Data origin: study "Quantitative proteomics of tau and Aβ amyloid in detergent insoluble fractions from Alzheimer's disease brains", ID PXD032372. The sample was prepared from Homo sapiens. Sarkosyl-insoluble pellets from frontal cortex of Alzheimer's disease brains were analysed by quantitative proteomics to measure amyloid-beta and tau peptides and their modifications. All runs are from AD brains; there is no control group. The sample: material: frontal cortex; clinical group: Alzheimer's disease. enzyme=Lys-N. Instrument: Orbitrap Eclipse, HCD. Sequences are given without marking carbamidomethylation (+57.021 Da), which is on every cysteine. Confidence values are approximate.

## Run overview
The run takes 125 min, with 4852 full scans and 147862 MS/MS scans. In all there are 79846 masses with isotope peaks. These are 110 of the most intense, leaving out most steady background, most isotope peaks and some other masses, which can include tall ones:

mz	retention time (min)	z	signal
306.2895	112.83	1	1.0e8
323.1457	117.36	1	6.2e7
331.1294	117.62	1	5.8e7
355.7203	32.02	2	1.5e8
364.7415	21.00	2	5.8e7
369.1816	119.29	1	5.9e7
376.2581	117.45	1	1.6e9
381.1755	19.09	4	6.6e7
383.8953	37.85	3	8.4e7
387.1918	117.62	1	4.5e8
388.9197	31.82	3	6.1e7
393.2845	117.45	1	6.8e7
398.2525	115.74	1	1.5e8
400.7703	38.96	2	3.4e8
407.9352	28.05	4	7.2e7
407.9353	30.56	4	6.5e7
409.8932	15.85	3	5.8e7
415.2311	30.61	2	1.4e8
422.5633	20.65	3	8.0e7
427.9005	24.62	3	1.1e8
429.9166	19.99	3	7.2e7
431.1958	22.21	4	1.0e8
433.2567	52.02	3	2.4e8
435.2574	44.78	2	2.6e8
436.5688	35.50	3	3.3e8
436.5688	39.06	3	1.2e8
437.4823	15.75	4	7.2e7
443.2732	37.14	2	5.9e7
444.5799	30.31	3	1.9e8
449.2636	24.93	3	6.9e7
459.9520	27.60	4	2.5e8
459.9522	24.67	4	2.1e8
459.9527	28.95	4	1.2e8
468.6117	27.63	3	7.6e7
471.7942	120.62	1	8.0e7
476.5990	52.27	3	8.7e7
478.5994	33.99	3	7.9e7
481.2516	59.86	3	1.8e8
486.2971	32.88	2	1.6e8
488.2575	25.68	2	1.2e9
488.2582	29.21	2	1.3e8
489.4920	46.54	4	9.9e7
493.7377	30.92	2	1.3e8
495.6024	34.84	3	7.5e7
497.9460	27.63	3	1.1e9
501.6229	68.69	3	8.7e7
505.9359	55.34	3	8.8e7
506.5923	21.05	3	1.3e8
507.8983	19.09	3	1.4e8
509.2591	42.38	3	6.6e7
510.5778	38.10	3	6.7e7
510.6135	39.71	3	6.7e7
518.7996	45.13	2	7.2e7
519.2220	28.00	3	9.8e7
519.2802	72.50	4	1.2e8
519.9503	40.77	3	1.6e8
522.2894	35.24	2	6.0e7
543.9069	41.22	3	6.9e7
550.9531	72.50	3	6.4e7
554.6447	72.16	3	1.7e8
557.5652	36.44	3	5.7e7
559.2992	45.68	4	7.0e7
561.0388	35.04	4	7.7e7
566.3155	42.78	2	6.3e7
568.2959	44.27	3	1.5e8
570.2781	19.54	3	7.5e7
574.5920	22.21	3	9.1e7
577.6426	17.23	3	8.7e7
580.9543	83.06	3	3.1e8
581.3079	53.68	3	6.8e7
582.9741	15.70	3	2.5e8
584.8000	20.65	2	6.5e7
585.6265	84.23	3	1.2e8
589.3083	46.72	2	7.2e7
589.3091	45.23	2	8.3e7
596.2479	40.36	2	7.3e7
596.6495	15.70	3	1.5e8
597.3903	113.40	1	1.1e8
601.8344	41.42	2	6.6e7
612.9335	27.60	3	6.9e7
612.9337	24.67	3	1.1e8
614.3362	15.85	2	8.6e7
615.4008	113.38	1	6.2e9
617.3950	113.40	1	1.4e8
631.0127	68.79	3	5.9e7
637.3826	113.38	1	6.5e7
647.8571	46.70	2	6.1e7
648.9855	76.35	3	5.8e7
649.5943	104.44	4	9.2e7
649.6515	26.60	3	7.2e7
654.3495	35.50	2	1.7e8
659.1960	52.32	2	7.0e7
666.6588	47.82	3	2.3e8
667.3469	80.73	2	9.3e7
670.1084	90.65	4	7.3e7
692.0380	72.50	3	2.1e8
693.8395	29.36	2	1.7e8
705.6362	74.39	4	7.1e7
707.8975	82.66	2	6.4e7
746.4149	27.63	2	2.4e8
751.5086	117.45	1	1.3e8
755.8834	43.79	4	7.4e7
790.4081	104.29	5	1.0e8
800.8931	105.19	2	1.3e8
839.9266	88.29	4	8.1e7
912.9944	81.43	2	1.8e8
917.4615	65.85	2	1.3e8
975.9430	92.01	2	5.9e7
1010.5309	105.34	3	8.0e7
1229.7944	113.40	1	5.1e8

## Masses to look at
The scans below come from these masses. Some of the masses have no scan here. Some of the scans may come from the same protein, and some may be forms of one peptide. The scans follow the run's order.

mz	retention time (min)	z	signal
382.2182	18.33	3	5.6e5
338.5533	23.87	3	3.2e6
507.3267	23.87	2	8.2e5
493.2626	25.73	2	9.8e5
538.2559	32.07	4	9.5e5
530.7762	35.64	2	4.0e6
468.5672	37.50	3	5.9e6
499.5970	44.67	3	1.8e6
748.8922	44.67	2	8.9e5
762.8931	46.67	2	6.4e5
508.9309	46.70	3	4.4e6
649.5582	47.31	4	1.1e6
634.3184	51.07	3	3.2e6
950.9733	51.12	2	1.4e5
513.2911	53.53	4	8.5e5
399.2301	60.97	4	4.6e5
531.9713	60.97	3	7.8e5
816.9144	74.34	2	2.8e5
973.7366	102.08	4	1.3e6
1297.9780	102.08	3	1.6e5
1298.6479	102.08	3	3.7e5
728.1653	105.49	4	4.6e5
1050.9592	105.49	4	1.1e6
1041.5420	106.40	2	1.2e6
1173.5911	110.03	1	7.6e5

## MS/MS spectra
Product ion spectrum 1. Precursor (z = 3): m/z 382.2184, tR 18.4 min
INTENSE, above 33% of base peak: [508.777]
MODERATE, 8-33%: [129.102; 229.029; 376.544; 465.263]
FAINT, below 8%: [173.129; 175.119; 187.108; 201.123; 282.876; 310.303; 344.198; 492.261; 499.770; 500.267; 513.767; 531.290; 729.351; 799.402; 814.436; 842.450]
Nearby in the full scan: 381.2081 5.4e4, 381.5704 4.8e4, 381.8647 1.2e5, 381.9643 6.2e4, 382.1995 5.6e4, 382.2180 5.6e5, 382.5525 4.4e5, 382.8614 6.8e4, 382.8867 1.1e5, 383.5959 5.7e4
What each peak is: [(175.119, "y1 +R"), (531.290, "y4 +ENI"), (344.198, "y5^2 +R"), (465.263, "y7^2 +LE"), (508.777, "y8^2 +S"), (799.402, "y6-NH3"), (499.770, "y8-H2O^2"), (500.267, "y8-NH3^2"), (376.544, "prec-NH3^3"), (173.129, "internal-SL-CO"), (201.123, "internal-SL")]
Interpretation: KSLERENIR
Confidence: firm
From: Protein FAM136A (FAM136A, Q96C01)

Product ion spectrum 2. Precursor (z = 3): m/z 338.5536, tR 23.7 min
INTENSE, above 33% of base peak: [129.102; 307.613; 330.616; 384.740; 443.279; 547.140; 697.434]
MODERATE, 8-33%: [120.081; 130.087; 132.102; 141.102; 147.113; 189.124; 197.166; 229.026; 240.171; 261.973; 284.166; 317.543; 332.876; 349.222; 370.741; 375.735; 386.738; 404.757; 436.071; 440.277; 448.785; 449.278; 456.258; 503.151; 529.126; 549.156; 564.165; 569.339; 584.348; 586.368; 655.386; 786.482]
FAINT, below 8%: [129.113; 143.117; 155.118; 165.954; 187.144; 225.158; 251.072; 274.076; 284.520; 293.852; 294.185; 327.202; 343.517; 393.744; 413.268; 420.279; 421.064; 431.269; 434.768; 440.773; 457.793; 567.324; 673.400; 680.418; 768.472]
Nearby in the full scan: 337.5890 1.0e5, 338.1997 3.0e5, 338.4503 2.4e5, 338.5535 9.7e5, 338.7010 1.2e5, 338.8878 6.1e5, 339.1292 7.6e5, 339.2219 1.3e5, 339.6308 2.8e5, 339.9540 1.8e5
What each peak is: [(189.124, "y2 +AV"), (386.738, "y7^2"), (443.279, "y8^2 +L"), (584.348, "b5"), (697.434, "b6 +L"), (349.222, "b6^2"), (413.268, "b7^2 +K"), (448.785, "b8^2 +A"), (434.768, "y8-NH3^2"), (225.158, "b2-NH3"), (567.324, "b5-NH3"), (284.166, "b5-NH3^2"), (680.418, "b6-NH3"), (404.757, "b7-NH3^2"), (440.277, "b8-NH3^2"), (332.876, "prec-NH3^3"), (456.258, "internal-LARD"), (129.113, "immonium R")]
Interpretation: KLARDLKAV
Confidence: firm
From: Cell division control protein 42 homolog (CDC42, P60953)

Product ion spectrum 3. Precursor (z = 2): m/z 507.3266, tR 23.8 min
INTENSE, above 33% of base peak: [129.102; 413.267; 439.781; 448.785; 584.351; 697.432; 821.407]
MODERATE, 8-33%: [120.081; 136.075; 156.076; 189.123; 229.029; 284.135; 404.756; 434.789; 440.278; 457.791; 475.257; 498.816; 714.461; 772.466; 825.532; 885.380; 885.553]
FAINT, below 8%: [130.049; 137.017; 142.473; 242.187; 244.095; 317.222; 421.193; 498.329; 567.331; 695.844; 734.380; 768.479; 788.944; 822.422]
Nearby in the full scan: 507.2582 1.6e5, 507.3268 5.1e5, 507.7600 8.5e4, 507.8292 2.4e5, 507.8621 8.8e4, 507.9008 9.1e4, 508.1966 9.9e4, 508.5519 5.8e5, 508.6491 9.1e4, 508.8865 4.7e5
Same neutral mass as scan 2, at another charge and at about the same time. The peaks in common include scan 2's b5, b6, b7^2, b8^2 and y2.
What each peak is: [(189.123, "y2 +AV"), (317.222, "y3 +K"), (772.466, "y7"), (885.553, "y8 +L"), (242.187, "b2 +KL"), (584.351, "b5 +ARD"), (697.432, "b6 +L"), (825.532, "b7 +K"), (413.267, "b7^2"), (448.785, "b8^2 +A"), (567.331, "b5-NH3"), (404.756, "b7-NH3^2"), (439.781, "b8-H2O^2"), (440.278, "b8-NH3^2"), (498.329, "prec-H2O^2"), (498.816, "prec-NH3^2")]
Interpretation: KLARDLKAV
Confidence: firm
From: Cell division control protein 42 homolog (CDC42, P60953)

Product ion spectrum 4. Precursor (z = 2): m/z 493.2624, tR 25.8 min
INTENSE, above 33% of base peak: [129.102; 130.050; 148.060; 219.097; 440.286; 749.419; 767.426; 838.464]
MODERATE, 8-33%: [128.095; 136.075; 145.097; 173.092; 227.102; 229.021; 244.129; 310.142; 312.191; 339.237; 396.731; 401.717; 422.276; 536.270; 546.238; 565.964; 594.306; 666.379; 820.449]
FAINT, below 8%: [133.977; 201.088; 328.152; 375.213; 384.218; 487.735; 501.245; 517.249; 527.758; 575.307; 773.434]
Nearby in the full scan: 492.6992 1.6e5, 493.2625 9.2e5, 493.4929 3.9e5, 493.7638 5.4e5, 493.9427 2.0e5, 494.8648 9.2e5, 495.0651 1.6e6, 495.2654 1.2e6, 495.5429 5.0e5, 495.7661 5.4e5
What each peak is: [(148.060, "y1 +E"), (219.097, "y2 +A"), (546.238, "y5 +PET"), (339.237, "b3 +KPI"), (440.286, "b4 +T"), (666.379, "b6 +PE"), (767.426, "b7 +T"), (384.218, "b7^2"), (838.464, "b8 +A"), (130.050, "y1-H2O"), (201.088, "y2-H2O"), (422.276, "b4-H2O"), (749.419, "b7-H2O"), (375.213, "b7-H2O^2"), (820.449, "b8-H2O"), (145.097, "internal-TA-CO"), (173.092, "internal-TA"), (227.102, "internal-PE"), (312.191, "internal-PIT"), (328.152, "internal-TPE")]
Interpretation: KPITPETAE
Confidence: firm
From: Cell division control protein 42 homolog (CDC42, P60953)

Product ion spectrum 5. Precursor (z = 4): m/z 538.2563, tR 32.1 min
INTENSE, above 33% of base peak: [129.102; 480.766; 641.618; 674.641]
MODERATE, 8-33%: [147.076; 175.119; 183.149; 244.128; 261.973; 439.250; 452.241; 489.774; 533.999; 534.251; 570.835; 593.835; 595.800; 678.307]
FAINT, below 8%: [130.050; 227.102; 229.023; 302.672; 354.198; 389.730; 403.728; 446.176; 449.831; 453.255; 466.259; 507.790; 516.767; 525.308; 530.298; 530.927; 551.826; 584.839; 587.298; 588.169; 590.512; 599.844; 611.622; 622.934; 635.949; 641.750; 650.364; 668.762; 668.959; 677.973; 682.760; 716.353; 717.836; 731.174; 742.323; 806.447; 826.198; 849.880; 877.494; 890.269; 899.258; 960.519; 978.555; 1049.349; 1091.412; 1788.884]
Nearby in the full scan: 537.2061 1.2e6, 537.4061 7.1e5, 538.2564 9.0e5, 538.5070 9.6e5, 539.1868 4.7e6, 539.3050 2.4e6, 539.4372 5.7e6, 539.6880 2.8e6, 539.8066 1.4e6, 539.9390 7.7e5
What each peak is: [(175.119, "y1 +R"), (302.672, "y4^2 +CLR"), (452.241, "y7^2 +AVE"), (516.767, "y8^2 +E"), (595.800, "y10^2 +SA"), (717.836, "y12^2 +ED"), (530.927, "y13^3 +R"), (641.618, "y16^3 +GCD"), (674.641, "y17^3 +V"), (716.353, "b6"), (533.999, "prec-NH3^4"), (534.251, "prec-NH3^4+i")]
Interpretation: KVGCDREDSAEAVECLRR
Confidence: firm
From: Neuroligin-2 (NLGN2, Q8NFZ4)

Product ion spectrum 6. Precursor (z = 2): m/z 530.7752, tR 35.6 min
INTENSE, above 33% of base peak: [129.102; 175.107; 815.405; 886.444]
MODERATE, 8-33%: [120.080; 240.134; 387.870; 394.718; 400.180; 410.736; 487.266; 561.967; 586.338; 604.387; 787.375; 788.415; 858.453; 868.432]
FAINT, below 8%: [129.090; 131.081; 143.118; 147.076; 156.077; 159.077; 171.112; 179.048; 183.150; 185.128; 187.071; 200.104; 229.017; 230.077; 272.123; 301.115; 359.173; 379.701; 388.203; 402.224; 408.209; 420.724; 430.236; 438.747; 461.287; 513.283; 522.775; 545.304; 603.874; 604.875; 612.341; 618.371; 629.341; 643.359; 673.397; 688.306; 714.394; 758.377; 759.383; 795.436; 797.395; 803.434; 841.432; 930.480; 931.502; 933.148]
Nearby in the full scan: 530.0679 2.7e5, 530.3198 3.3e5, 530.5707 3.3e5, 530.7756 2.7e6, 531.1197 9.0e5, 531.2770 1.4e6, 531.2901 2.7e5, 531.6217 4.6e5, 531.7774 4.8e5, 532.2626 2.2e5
What each peak is: [(175.107, "y2 +VG"), (388.203, "b3 +KCV"), (487.266, "b4 +V"), (586.338, "b5 +V"), (643.359, "b6 +G"), (758.377, "b7 +D"), (379.701, "b7^2"), (815.405, "b8 +G"), (408.209, "b8^2"), (886.444, "b9 +A"), (400.180, "y5-H2O"), (797.395, "b8-H2O"), (868.432, "b9-H2O"), (858.453, "a9"), (143.118, "internal-AV-CO"), (171.112, "internal-AV"), (230.077, "internal-GDG"), (272.123, "internal-VGD"), (301.115, "internal-GDGA"), (359.173, "internal-CVV")]
Interpretation: KCVVVGDGAVG
Confidence: firm
From: Cell division control protein 42 homolog (CDC42, P60953) (or a close relative)

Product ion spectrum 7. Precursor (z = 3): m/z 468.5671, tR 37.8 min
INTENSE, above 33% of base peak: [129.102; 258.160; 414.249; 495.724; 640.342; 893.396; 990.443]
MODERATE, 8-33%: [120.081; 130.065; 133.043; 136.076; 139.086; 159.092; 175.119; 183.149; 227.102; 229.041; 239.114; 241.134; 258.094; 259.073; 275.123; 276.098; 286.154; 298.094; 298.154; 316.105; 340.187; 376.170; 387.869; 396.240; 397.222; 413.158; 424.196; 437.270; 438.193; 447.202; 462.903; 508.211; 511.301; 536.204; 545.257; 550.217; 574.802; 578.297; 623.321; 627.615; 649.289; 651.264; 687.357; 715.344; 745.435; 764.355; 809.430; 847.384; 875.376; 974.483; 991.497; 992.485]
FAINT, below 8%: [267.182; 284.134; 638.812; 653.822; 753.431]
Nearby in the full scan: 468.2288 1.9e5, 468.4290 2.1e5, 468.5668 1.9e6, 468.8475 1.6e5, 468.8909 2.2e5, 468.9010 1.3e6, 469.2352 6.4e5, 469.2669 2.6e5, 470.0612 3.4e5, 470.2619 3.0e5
What each peak is: [(276.098, "y2 +CP"), (413.158, "y3 +H"), (550.217, "y4 +H"), (651.264, "y5 +T"), (764.355, "y6 +I"), (893.396, "y7 +E"), (447.202, "y7^2"), (990.443, "y8 +P"), (495.724, "y8^2"), (545.257, "y9^2 +V"), (414.249, "b3 +KWV"), (511.301, "b4 +P"), (640.342, "b5 +E"), (753.431, "b6 +I"), (875.376, "y7-H2O"), (438.193, "y7-H2O^2"), (298.154, "b2-NH3"), (396.240, "b3-H2O"), (397.222, "b3-NH3"), (623.321, "b5-NH3"), (227.102, "internal-PE"), (239.114, "internal-TH"), (258.160, "internal-WV-CO"), (275.123, "internal-HH"), (286.154, "internal-WV"), (298.094, "internal-HC"), (340.187, "internal-PEI"), (376.170, "internal-THH"), (536.204, "internal-THHC"), (133.043, "immonium C(cam)"), (159.092, "immonium W")]
Interpretation: KWVPEITHHCP
Confidence: firm
From: Cell division control protein 42 homolog (CDC42, P60953)

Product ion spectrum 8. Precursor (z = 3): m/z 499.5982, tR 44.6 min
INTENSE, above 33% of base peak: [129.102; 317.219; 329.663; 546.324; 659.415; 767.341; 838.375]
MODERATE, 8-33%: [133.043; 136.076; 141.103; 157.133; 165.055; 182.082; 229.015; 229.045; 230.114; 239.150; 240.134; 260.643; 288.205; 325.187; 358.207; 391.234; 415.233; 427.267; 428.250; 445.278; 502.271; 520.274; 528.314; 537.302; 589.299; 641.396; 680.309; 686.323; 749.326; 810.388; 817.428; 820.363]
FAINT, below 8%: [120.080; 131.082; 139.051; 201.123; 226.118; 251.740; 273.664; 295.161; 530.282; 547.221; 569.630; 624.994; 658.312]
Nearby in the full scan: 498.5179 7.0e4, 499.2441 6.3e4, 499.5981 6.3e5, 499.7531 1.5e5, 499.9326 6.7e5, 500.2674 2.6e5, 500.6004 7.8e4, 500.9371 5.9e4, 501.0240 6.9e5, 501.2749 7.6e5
What each peak is: [(317.219, "y3 +KGL"), (445.278, "y4 +Q"), (546.324, "y5 +T"), (273.664, "y5^2"), (659.415, "y6 +L"), (391.234, "b3 +KYV"), (520.274, "b4 +E"), (260.643, "b4^2"), (680.309, "b5 +C"), (767.341, "b6 +S"), (838.375, "b7 +A"), (427.267, "y4-H2O"), (428.250, "y4-NH3"), (528.314, "y5-H2O"), (641.396, "y6-H2O"), (502.271, "b4-H2O"), (749.326, "b6-H2O"), (820.363, "b7-H2O"), (230.114, "internal-TQ"), (358.207, "internal-TQK"), (415.233, "internal-TQKG"), (133.043, "immonium C(cam)"), (136.076, "immonium Y")]
Interpretation: KYVECSALTQKGL
Confidence: firm
From: Cell division control protein 42 homolog (CDC42, P60953)

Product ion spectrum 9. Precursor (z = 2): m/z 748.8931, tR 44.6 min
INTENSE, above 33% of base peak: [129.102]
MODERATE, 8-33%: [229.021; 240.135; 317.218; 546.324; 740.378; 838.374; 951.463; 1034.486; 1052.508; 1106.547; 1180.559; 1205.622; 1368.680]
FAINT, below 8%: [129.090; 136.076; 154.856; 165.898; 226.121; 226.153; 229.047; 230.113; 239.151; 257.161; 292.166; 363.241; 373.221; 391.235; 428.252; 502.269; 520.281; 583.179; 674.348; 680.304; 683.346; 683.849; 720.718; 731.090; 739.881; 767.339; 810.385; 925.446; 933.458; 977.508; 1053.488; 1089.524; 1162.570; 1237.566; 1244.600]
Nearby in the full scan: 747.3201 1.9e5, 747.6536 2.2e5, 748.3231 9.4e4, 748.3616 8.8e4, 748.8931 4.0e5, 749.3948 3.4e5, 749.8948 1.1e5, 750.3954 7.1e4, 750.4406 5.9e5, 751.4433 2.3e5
Same neutral mass as scan 8, in a different charge state and at about the same time. The peaks in common include scan 8's b3, b4, b5, b6, b7, y3 and y5.
What each peak is: [(317.218, "y3 +KGL"), (546.324, "y5 +TQ"), (977.508, "y9"), (1106.547, "y10 +E"), (1205.622, "y11 +V"), (1368.680, "y12 +Y"), (292.166, "b2 +KY"), (391.235, "b3 +V"), (520.281, "b4 +E"), (680.304, "b5 +C"), (767.339, "b6 +S"), (838.374, "b7 +A"), (951.463, "b8 +L"), (1052.508, "b9 +T"), (1180.559, "b10 +Q"), (683.346, "b12^2 +KG"), (428.252, "y4-NH3"), (1089.524, "y10-NH3"), (373.221, "b3-H2O"), (502.269, "b4-H2O"), (933.458, "b8-H2O"), (1034.486, "b9-H2O"), (1162.570, "b10-H2O"), (674.348, "b12-H2O^2"), (363.241, "a3"), (810.385, "a7"), (739.881, "prec-H2O^2"), (740.378, "prec-NH3^2"), (230.113, "internal-TQ"), (257.161, "internal-QK"), (136.076, "immonium Y"), (683.849, "b12^2+i")]
Interpretation: KYVECSALTQKGL
Confidence: firm
From: Cell division control protein 42 homolog (CDC42, P60953)

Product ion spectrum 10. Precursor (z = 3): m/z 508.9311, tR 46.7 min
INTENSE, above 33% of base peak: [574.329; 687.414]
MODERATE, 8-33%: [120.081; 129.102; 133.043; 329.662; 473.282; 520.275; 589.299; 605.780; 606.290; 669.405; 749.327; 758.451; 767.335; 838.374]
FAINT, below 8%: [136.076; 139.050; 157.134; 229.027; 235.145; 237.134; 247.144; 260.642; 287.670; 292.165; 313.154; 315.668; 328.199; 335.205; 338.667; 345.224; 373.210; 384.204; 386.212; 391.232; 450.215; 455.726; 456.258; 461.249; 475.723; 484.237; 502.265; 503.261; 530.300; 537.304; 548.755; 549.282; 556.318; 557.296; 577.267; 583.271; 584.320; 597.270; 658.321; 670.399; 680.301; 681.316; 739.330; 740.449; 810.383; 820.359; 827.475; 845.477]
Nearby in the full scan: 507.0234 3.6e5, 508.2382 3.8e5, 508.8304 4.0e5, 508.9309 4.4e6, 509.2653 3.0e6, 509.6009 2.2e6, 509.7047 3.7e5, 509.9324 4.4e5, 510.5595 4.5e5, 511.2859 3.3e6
What each peak is: [(345.224, "y3 +RGL"), (473.282, "y4 +Q"), (574.329, "y5 +T"), (287.670, "y5^2"), (687.414, "y6 +L"), (758.451, "y7 +A"), (845.477, "y8 +S"), (503.261, "y9^2 +C"), (292.165, "b2 +KY"), (391.232, "b3 +V"), (520.275, "b4 +E"), (260.642, "b4^2"), (680.301, "b5 +C"), (767.335, "b6 +S"), (838.374, "b7 +A"), (328.199, "y3-NH3"), (456.258, "y4-NH3"), (556.318, "y5-H2O"), (557.296, "y5-NH3"), (669.405, "y6-H2O"), (335.205, "y6-H2O^2"), (740.449, "y7-H2O"), (827.475, "y8-H2O"), (502.265, "b4-H2O"), (749.327, "b6-H2O"), (820.359, "b7-H2O"), (810.383, "a7"), (373.210, "internal-SALT"), (386.212, "internal-TQR"), (133.043, "immonium C(cam)"), (136.076, "immonium Y")]
Interpretation: KYVECSALTQRGL
Confidence: firm
From: a variant or close relative of Cell division control protein 42 homolog (CDC42, P60953)

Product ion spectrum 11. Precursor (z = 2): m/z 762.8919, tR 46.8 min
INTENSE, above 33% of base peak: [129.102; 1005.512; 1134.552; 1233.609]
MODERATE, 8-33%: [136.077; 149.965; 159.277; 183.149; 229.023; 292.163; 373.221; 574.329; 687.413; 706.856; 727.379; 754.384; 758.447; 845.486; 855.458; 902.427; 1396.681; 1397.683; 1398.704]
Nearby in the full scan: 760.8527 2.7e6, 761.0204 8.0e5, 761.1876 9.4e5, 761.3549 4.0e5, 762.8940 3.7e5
Same neutral mass as scan 10, at another charge and at about the same time. Recurring here: that scan's b2, y5, y6, y7 and y8.
What each peak is: [(574.329, "y5"), (687.413, "y6 +L"), (758.447, "y7 +A"), (845.486, "y8 +S"), (1005.512, "y9 +C"), (1134.552, "y10 +E"), (1233.609, "y11 +V"), (1396.681, "y12 +Y"), (292.163, "b2 +KY"), (373.221, "b3-H2O"), (754.384, "prec-NH3^2"), (136.077, "immonium Y"), (1397.683, "y12+i")]
Interpretation: KYVECSALTQRGL
Confidence: firm
From: a variant or close relative of Cell division control protein 42 homolog (CDC42, P60953)

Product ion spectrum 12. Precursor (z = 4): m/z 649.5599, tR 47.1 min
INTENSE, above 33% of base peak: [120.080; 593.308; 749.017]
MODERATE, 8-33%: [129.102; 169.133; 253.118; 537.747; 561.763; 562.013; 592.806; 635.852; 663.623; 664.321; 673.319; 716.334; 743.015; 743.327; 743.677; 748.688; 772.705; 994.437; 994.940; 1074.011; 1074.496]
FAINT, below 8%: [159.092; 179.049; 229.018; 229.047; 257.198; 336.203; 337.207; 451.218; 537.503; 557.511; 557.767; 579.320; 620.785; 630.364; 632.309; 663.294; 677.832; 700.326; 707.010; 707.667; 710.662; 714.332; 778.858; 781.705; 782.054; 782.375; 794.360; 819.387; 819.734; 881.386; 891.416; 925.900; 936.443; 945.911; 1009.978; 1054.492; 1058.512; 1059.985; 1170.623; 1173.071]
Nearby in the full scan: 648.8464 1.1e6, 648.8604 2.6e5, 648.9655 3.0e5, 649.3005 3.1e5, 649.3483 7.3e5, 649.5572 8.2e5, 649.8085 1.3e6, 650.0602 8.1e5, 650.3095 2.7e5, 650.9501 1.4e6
What each peak is: [(253.118, "y2 +FS"), (257.198, "b2 +KK"), (129.102, "b2^2"), (1054.492, "b9"), (620.785, "b10^2 +W"), (673.319, "b16^3"), (1074.011, "b17^2 +E"), (716.334, "b17^3"), (748.688, "b18^3 +P"), (781.705, "b19^3 +V"), (936.443, "b15-NH3^2"), (120.080, "immonium F"), (159.092, "immonium W"), (749.017, "b18^3+i")]
Interpretation: KKHEDESEAWLHRQNEEPVFS
Confidence: good
From: A-type potassium channel modulatory protein DPP6 (DPP6, P42658)

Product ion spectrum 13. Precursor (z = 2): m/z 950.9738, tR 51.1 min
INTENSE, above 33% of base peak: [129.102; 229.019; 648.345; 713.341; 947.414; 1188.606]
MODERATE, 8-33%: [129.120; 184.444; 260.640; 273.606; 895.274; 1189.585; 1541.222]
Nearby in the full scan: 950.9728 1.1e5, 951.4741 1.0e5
What each peak is: [(713.341, "y7"), (648.345, "b6"), (1188.606, "b11")]
Interpretation: KIPHGDPQSLDPPEVSNA
Confidence: tentative
From: A-type potassium channel modulatory protein DPP6 (DPP6, P42658), if the peptide is right

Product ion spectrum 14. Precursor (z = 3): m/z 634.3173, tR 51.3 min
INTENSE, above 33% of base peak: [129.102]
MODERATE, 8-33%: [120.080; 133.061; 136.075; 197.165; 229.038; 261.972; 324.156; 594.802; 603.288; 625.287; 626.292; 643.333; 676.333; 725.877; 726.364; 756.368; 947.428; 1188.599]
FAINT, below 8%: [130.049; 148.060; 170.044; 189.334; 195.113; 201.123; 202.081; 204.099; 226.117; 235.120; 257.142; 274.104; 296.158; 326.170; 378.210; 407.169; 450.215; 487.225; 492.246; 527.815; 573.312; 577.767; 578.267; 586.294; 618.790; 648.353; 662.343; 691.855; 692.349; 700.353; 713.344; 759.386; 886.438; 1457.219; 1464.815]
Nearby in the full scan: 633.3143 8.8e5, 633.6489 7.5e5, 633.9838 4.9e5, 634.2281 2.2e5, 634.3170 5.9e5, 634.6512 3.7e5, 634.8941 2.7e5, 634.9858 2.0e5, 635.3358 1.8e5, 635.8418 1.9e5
What each peak is: [(204.099, "y2 +NA"), (713.344, "y7"), (648.353, "b6"), (1188.599, "b11"), (594.802, "b11^2"), (643.333, "b12^2 +P"), (691.855, "b13^2 +P"), (756.368, "b14^2 +E"), (274.104, "y3-NH3"), (586.294, "b11-NH3^2")]
Interpretation: KIPHGDPQSLDPPEVSNA
Confidence: good
From: A-type potassium channel modulatory protein DPP6 (DPP6, P42658)

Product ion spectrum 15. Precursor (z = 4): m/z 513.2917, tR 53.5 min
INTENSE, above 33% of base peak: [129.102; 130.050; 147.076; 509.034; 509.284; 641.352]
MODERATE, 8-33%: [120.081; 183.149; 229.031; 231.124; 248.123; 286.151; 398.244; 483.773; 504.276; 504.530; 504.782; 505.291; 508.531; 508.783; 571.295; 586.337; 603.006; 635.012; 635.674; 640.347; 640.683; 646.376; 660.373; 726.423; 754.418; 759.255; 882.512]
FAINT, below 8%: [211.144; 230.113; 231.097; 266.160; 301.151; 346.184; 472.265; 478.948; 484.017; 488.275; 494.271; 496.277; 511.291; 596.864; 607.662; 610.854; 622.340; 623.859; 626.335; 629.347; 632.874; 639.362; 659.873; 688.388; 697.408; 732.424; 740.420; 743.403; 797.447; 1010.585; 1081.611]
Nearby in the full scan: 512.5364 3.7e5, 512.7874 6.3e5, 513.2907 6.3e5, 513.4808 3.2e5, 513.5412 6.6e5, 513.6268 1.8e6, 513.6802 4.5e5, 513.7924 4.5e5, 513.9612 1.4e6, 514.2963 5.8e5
What each peak is: [(346.184, "y4"), (571.295, "y6 +PQ"), (286.151, "y6^2"), (586.337, "y11^2"), (659.873, "y12^2 +F"), (797.447, "y14^2 +KF"), (603.006, "y16^3 +GR"), (641.352, "y17^3 +D"), (301.151, "b3 +KDG"), (732.424, "b6 +RKF"), (504.782, "b8-H2O^2"), (639.362, "b10-H2O^2"), (508.783, "prec-H2O^4"), (509.034, "prec-NH3^4"), (120.081, "immonium F"), (509.284, "prec-NH3^4+i"), (660.373, "y12^2+i")]
Interpretation: KDGRKFFFIRAIPQGGRG
Confidence: good
From: A-type potassium channel modulatory protein DPP6 (DPP6, P42658)

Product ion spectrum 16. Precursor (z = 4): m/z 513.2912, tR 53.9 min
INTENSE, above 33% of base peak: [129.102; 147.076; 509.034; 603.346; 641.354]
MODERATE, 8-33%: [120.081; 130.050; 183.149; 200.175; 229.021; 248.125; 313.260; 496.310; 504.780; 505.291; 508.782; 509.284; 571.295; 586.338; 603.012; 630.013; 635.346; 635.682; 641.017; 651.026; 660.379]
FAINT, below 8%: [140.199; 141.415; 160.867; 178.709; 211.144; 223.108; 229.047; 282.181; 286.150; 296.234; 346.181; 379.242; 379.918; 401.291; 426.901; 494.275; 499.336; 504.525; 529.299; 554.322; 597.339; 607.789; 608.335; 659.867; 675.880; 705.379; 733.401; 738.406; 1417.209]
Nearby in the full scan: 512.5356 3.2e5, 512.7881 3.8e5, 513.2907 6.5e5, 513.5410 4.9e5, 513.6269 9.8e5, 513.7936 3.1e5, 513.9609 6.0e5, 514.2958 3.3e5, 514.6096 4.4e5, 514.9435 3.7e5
The same precursor as scan 15 and at about the same time. The peaks in common include scan 15's y4, y6, y6^2, y11^2, y12^2, y16^3 and y17^3.
What each peak is: [(346.181, "y4"), (571.295, "y6 +PQ"), (286.150, "y6^2"), (586.338, "y11^2"), (659.867, "y12^2 +F"), (733.401, "y13^2 +F"), (603.012, "y16^3 +GRK"), (641.354, "y17^3 +D"), (504.780, "b8-H2O^2"), (508.782, "prec-H2O^4"), (509.034, "prec-NH3^4"), (282.181, "internal-AIP"), (120.081, "immonium F"), (509.284, "prec-NH3^4+i"), (603.346, "y16^3+i")]
Interpretation: KDGRKFFFIRAIPQGGRG
Confidence: good
From: A-type potassium channel modulatory protein DPP6 (DPP6, P42658)

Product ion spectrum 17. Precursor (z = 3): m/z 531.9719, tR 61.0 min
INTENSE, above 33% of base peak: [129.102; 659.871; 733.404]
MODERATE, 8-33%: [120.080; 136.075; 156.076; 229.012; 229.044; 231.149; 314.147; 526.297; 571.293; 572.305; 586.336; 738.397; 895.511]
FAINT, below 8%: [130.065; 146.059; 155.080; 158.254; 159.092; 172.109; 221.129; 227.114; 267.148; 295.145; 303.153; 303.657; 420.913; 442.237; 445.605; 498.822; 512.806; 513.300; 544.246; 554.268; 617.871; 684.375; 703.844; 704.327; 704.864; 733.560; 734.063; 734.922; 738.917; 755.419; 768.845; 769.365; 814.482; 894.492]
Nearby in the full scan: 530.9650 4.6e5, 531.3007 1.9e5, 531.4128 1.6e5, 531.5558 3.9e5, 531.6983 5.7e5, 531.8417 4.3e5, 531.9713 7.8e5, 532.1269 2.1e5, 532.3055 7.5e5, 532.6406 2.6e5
Compared with scan 16, this peptide measures about 456.24 Da lighter. The peaks in common include that scan's y6, y11^2, y12^2 and y13^2.
What each peak is: [(571.293, "y6"), (684.375, "y7 +I"), (755.419, "y8 +A"), (512.806, "y10^2 +IR"), (586.336, "y11^2 +F"), (659.871, "y12^2 +F"), (733.404, "y13^2 +F"), (554.268, "y6-NH3"), (894.492, "y9-NH3"), (526.297, "prec-NH3^3"), (267.148, "internal-FF-CO"), (295.145, "internal-FF"), (120.080, "immonium F")]
Interpretation: KFFFIRAIPQGGRG
Confidence: firm
From: A-type potassium channel modulatory protein DPP6 (DPP6, P42658)

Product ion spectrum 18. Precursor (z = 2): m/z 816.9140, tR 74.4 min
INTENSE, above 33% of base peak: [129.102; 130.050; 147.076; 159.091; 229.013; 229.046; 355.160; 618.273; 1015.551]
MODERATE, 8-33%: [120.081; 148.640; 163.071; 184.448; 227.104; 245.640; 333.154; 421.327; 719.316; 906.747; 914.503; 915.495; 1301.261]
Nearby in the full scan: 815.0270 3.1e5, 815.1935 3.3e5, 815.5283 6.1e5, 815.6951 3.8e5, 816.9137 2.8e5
What each peak is: [(163.071, "y2 +SG"), (618.273, "y6"), (719.316, "y7 +T"), (914.503, "b8"), (1015.551, "b9 +T"), (355.160, "internal-PEQ"), (159.091, "immonium W")]
Interpretation: KSSALQWLTPEQTSG
Confidence: tentative
From: Leukotriene A-4 hydrolase (LTA4H, P09960), if the peptide is right

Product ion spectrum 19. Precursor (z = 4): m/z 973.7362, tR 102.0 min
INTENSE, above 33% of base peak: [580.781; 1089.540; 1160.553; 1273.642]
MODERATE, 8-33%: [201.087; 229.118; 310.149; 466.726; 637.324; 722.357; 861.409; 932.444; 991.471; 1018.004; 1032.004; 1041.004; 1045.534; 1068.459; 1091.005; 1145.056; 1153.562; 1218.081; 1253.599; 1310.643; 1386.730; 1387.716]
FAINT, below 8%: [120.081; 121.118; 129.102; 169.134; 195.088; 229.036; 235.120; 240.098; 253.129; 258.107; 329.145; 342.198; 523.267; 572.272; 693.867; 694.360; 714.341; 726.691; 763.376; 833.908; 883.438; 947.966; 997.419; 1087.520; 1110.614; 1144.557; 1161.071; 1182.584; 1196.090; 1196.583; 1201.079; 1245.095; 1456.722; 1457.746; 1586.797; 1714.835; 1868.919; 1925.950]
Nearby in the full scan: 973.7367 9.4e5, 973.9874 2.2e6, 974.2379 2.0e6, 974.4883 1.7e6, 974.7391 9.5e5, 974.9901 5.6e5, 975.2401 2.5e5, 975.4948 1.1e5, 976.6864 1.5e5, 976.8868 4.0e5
What each peak is: [(253.129, "y2 +HP"), (310.149, "y3 +G"), (722.357, "y9"), (997.419, "y11 +CD"), (1068.459, "y12 +A"), (833.908, "y17^2"), (883.438, "y18^2 +V"), (947.966, "y19^2 +E"), (991.471, "y20^2 +S"), (1041.004, "y21^2 +V"), (1089.540, "y22^2 +P"), (726.691, "y22^3"), (1153.562, "y23^2 +Q"), (1218.081, "y24^2 +E"), (1253.599, "y25^2 +A"), (714.341, "b6"), (861.409, "b7 +F"), (932.444, "b8 +A"), (466.726, "b8^2"), (1045.534, "b9 +I"), (523.267, "b9^2"), (1160.553, "b10 +D"), (580.781, "b10^2"), (1273.642, "b11 +L"), (637.324, "b11^2"), (1386.730, "b12 +I"), (693.867, "b12^2"), (1457.746, "b13 +A"), (1586.797, "b14 +E"), (235.120, "y2-H2O"), (1032.004, "y21-H2O^2"), (1144.557, "y23-H2O^2"), (1145.056, "y23-NH3^2"), (1245.095, "y25-NH3^2"), (572.272, "b10-NH3^2"), (195.088, "internal-GH"), (201.087, "internal-AE"), (229.118, "internal-EV"), (240.098, "internal-EQ-H2O"), (258.107, "internal-EQ"), (329.145, "internal-AEQ"), (120.081, "immonium F")]
Interpretation: KEVNENFAIDLIAEQPVSEVETRVIACDGGGGALGHP
Confidence: firm
From: NADH dehydrogenase [ubiquinone] iron-sulfur protein 6, mitochondrial (NDUFS6, O75380)

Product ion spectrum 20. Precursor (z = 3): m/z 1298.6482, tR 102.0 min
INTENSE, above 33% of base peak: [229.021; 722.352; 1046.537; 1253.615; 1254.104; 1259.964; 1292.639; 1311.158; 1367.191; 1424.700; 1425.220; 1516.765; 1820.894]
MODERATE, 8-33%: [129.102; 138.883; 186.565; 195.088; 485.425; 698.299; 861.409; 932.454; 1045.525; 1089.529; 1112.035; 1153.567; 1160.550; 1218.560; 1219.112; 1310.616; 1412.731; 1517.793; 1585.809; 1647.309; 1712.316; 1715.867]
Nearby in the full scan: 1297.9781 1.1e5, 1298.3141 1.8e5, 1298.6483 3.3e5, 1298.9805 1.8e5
What each peak is: [(722.352, "y9"), (1089.529, "y22^2"), (1153.567, "y23^2 +Q"), (1253.615, "y25^2 +AE"), (861.409, "b7"), (932.454, "b8 +A"), (1045.525, "b9 +I"), (1160.550, "b10 +D"), (1412.731, "b25^2"), (1585.809, "b28^2 +ACD"), (1046.537, "b9+i")]
Interpretation: KEVNENFAIDLIAEQPVSEVETRVIACDGGGGALGHP selected as M+2
Confidence: fair
Also possible: KEVNENFAIDLIAEQ[Deamidated]PVSEVETRVIACDGGGGALGHP selected as M+1 (speculative)
From: NADH dehydrogenase [ubiquinone] iron-sulfur protein 6, mitochondrial (NDUFS6, O75380)

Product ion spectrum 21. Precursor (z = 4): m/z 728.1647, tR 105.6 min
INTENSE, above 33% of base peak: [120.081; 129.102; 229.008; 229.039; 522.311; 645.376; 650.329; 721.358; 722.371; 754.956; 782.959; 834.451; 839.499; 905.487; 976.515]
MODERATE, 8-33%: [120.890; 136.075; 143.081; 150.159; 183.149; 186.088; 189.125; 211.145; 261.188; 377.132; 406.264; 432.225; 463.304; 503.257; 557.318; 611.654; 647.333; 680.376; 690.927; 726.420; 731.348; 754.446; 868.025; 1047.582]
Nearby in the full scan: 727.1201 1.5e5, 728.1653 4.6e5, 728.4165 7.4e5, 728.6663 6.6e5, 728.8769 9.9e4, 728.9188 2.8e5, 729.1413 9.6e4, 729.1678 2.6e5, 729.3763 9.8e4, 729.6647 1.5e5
What each peak is: [(432.225, "y4"), (503.257, "y5 +A"), (650.329, "y6 +F"), (721.358, "y7 +A"), (834.451, "y8 +L"), (905.487, "y9 +A"), (976.515, "y10 +A"), (726.420, "b7"), (839.499, "b8 +I"), (754.446, "b15^2"), (782.959, "b16^2 +G"), (522.311, "b16^3"), (868.025, "b18^2 +IG"), (645.376, "b20^3 +QA"), (143.081, "internal-AA"), (186.088, "internal-QG"), (120.081, "immonium F")]
Interpretation: GRLDGKVIILTAAAQGIGQAAALAFAREGA
Confidence: good
From: Dehydrogenase/reductase SDR family member 6 (BDH2, Q9BUT1)

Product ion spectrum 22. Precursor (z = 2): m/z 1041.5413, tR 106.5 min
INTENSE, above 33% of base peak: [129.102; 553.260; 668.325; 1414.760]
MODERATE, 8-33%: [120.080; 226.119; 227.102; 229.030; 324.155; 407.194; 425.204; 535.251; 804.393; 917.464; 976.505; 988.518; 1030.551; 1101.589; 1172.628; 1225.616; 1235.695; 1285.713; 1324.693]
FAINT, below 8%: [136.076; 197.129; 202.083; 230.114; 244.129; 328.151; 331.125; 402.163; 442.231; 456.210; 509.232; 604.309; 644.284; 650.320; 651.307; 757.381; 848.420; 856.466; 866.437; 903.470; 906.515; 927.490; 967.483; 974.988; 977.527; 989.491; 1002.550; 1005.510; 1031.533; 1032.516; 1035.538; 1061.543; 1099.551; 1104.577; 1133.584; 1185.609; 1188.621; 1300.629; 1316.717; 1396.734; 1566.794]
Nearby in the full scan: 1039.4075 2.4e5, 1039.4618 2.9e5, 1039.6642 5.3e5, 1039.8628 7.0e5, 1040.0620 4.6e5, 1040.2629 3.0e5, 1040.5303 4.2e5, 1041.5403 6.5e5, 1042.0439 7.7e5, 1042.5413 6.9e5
What each peak is: [(244.129, "y2 +QP"), (668.325, "y6"), (604.309, "b5"), (804.393, "b7 +EA"), (917.464, "b8 +I"), (1030.551, "b9 +L"), (1101.589, "b10 +A"), (1172.628, "b11 +A"), (1285.713, "b12 +L"), (1414.760, "b13 +E"), (227.102, "y2-NH3"), (328.151, "y3-NH3"), (456.210, "y4-H2O"), (553.260, "y5-H2O"), (650.320, "y6-H2O"), (651.307, "y6-NH3"), (226.119, "b2-NH3"), (1396.734, "b13-H2O"), (974.988, "b18-H2O^2"), (230.114, "internal-TQ"), (324.155, "internal-EPP"), (425.204, "internal-PPET"), (120.080, "immonium F")]
Interpretation: KNVFDEAILAALEPPETQP
Confidence: firm
From: a variant or close relative of Cell division control protein 42 homolog (CDC42, P60953)

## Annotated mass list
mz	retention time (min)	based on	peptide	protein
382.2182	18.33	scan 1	KSLERENIR	FAM136A
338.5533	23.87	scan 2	KLARDLKAV	CDC42
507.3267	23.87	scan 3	KLARDLKAV	CDC42
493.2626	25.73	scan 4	KPITPETAE	CDC42
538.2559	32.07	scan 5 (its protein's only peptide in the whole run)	KVGCDREDSAEAVECLRR	NLGN2 (rests on one peptide)
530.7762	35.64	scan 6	KCVVVGDGAVG	CDC42 (or a close relative)
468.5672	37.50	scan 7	KWVPEITHHCP	CDC42
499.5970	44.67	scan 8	KYVECSALTQKGL	CDC42
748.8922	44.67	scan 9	KYVECSALTQKGL	CDC42
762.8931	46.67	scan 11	KYVECSALTQRGL	a variant or close relative of CDC42
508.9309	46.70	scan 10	KYVECSALTQRGL	a variant or close relative of CDC42
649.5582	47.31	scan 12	KKHEDESEAWLHRQNEEPVFS	DPP6
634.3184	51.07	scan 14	KIPHGDPQSLDPPEVSNA	DPP6
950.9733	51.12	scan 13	KIPHGDPQSLDPPEVSNA (uncertain)	DPP6, if the peptide is right
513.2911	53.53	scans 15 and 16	KDGRKFFFIRAIPQGGRG	DPP6
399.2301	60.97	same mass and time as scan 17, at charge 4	KFFFIRAIPQGGRG	DPP6
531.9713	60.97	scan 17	KFFFIRAIPQGGRG	DPP6
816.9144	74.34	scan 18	KSSALQWLTPEQTSG (uncertain)	LTA4H, if the peptide is right
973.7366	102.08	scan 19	KEVNENFAIDLIAEQPVSEVETRVIACDGGGGALGHP	NDUFS6
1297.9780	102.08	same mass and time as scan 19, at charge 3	KEVNENFAIDLIAEQPVSEVETRVIACDGGGGALGHP	NDUFS6
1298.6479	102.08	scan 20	KEVNENFAIDLIAEQPVSEVETRVIACDGGGGALGHP selected as M+2 (uncertain)	NDUFS6
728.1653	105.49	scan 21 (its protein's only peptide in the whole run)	GRLDGKVIILTAAAQGIGQAAALAFAREGA	BDH2 (rests on one peptide)
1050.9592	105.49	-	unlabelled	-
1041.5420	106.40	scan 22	KNVFDEAILAALEPPETQP	a variant or close relative of CDC42
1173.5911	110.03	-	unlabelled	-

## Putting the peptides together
- Scans 2, 3, 4, 6, 7, 8, 9, 10, 11 and 22: 7 peptides of Cell division control protein 42 homolog (CDC42, P60953) or of its close relatives.
- Scans 12, 14, 15, 16 and 17: 4 peptides of A-type potassium channel modulatory protein DPP6 (DPP6, P42658). These scans cover residues 223-240 and 420-458 of its 865 residues. Scan 13 may belong here too.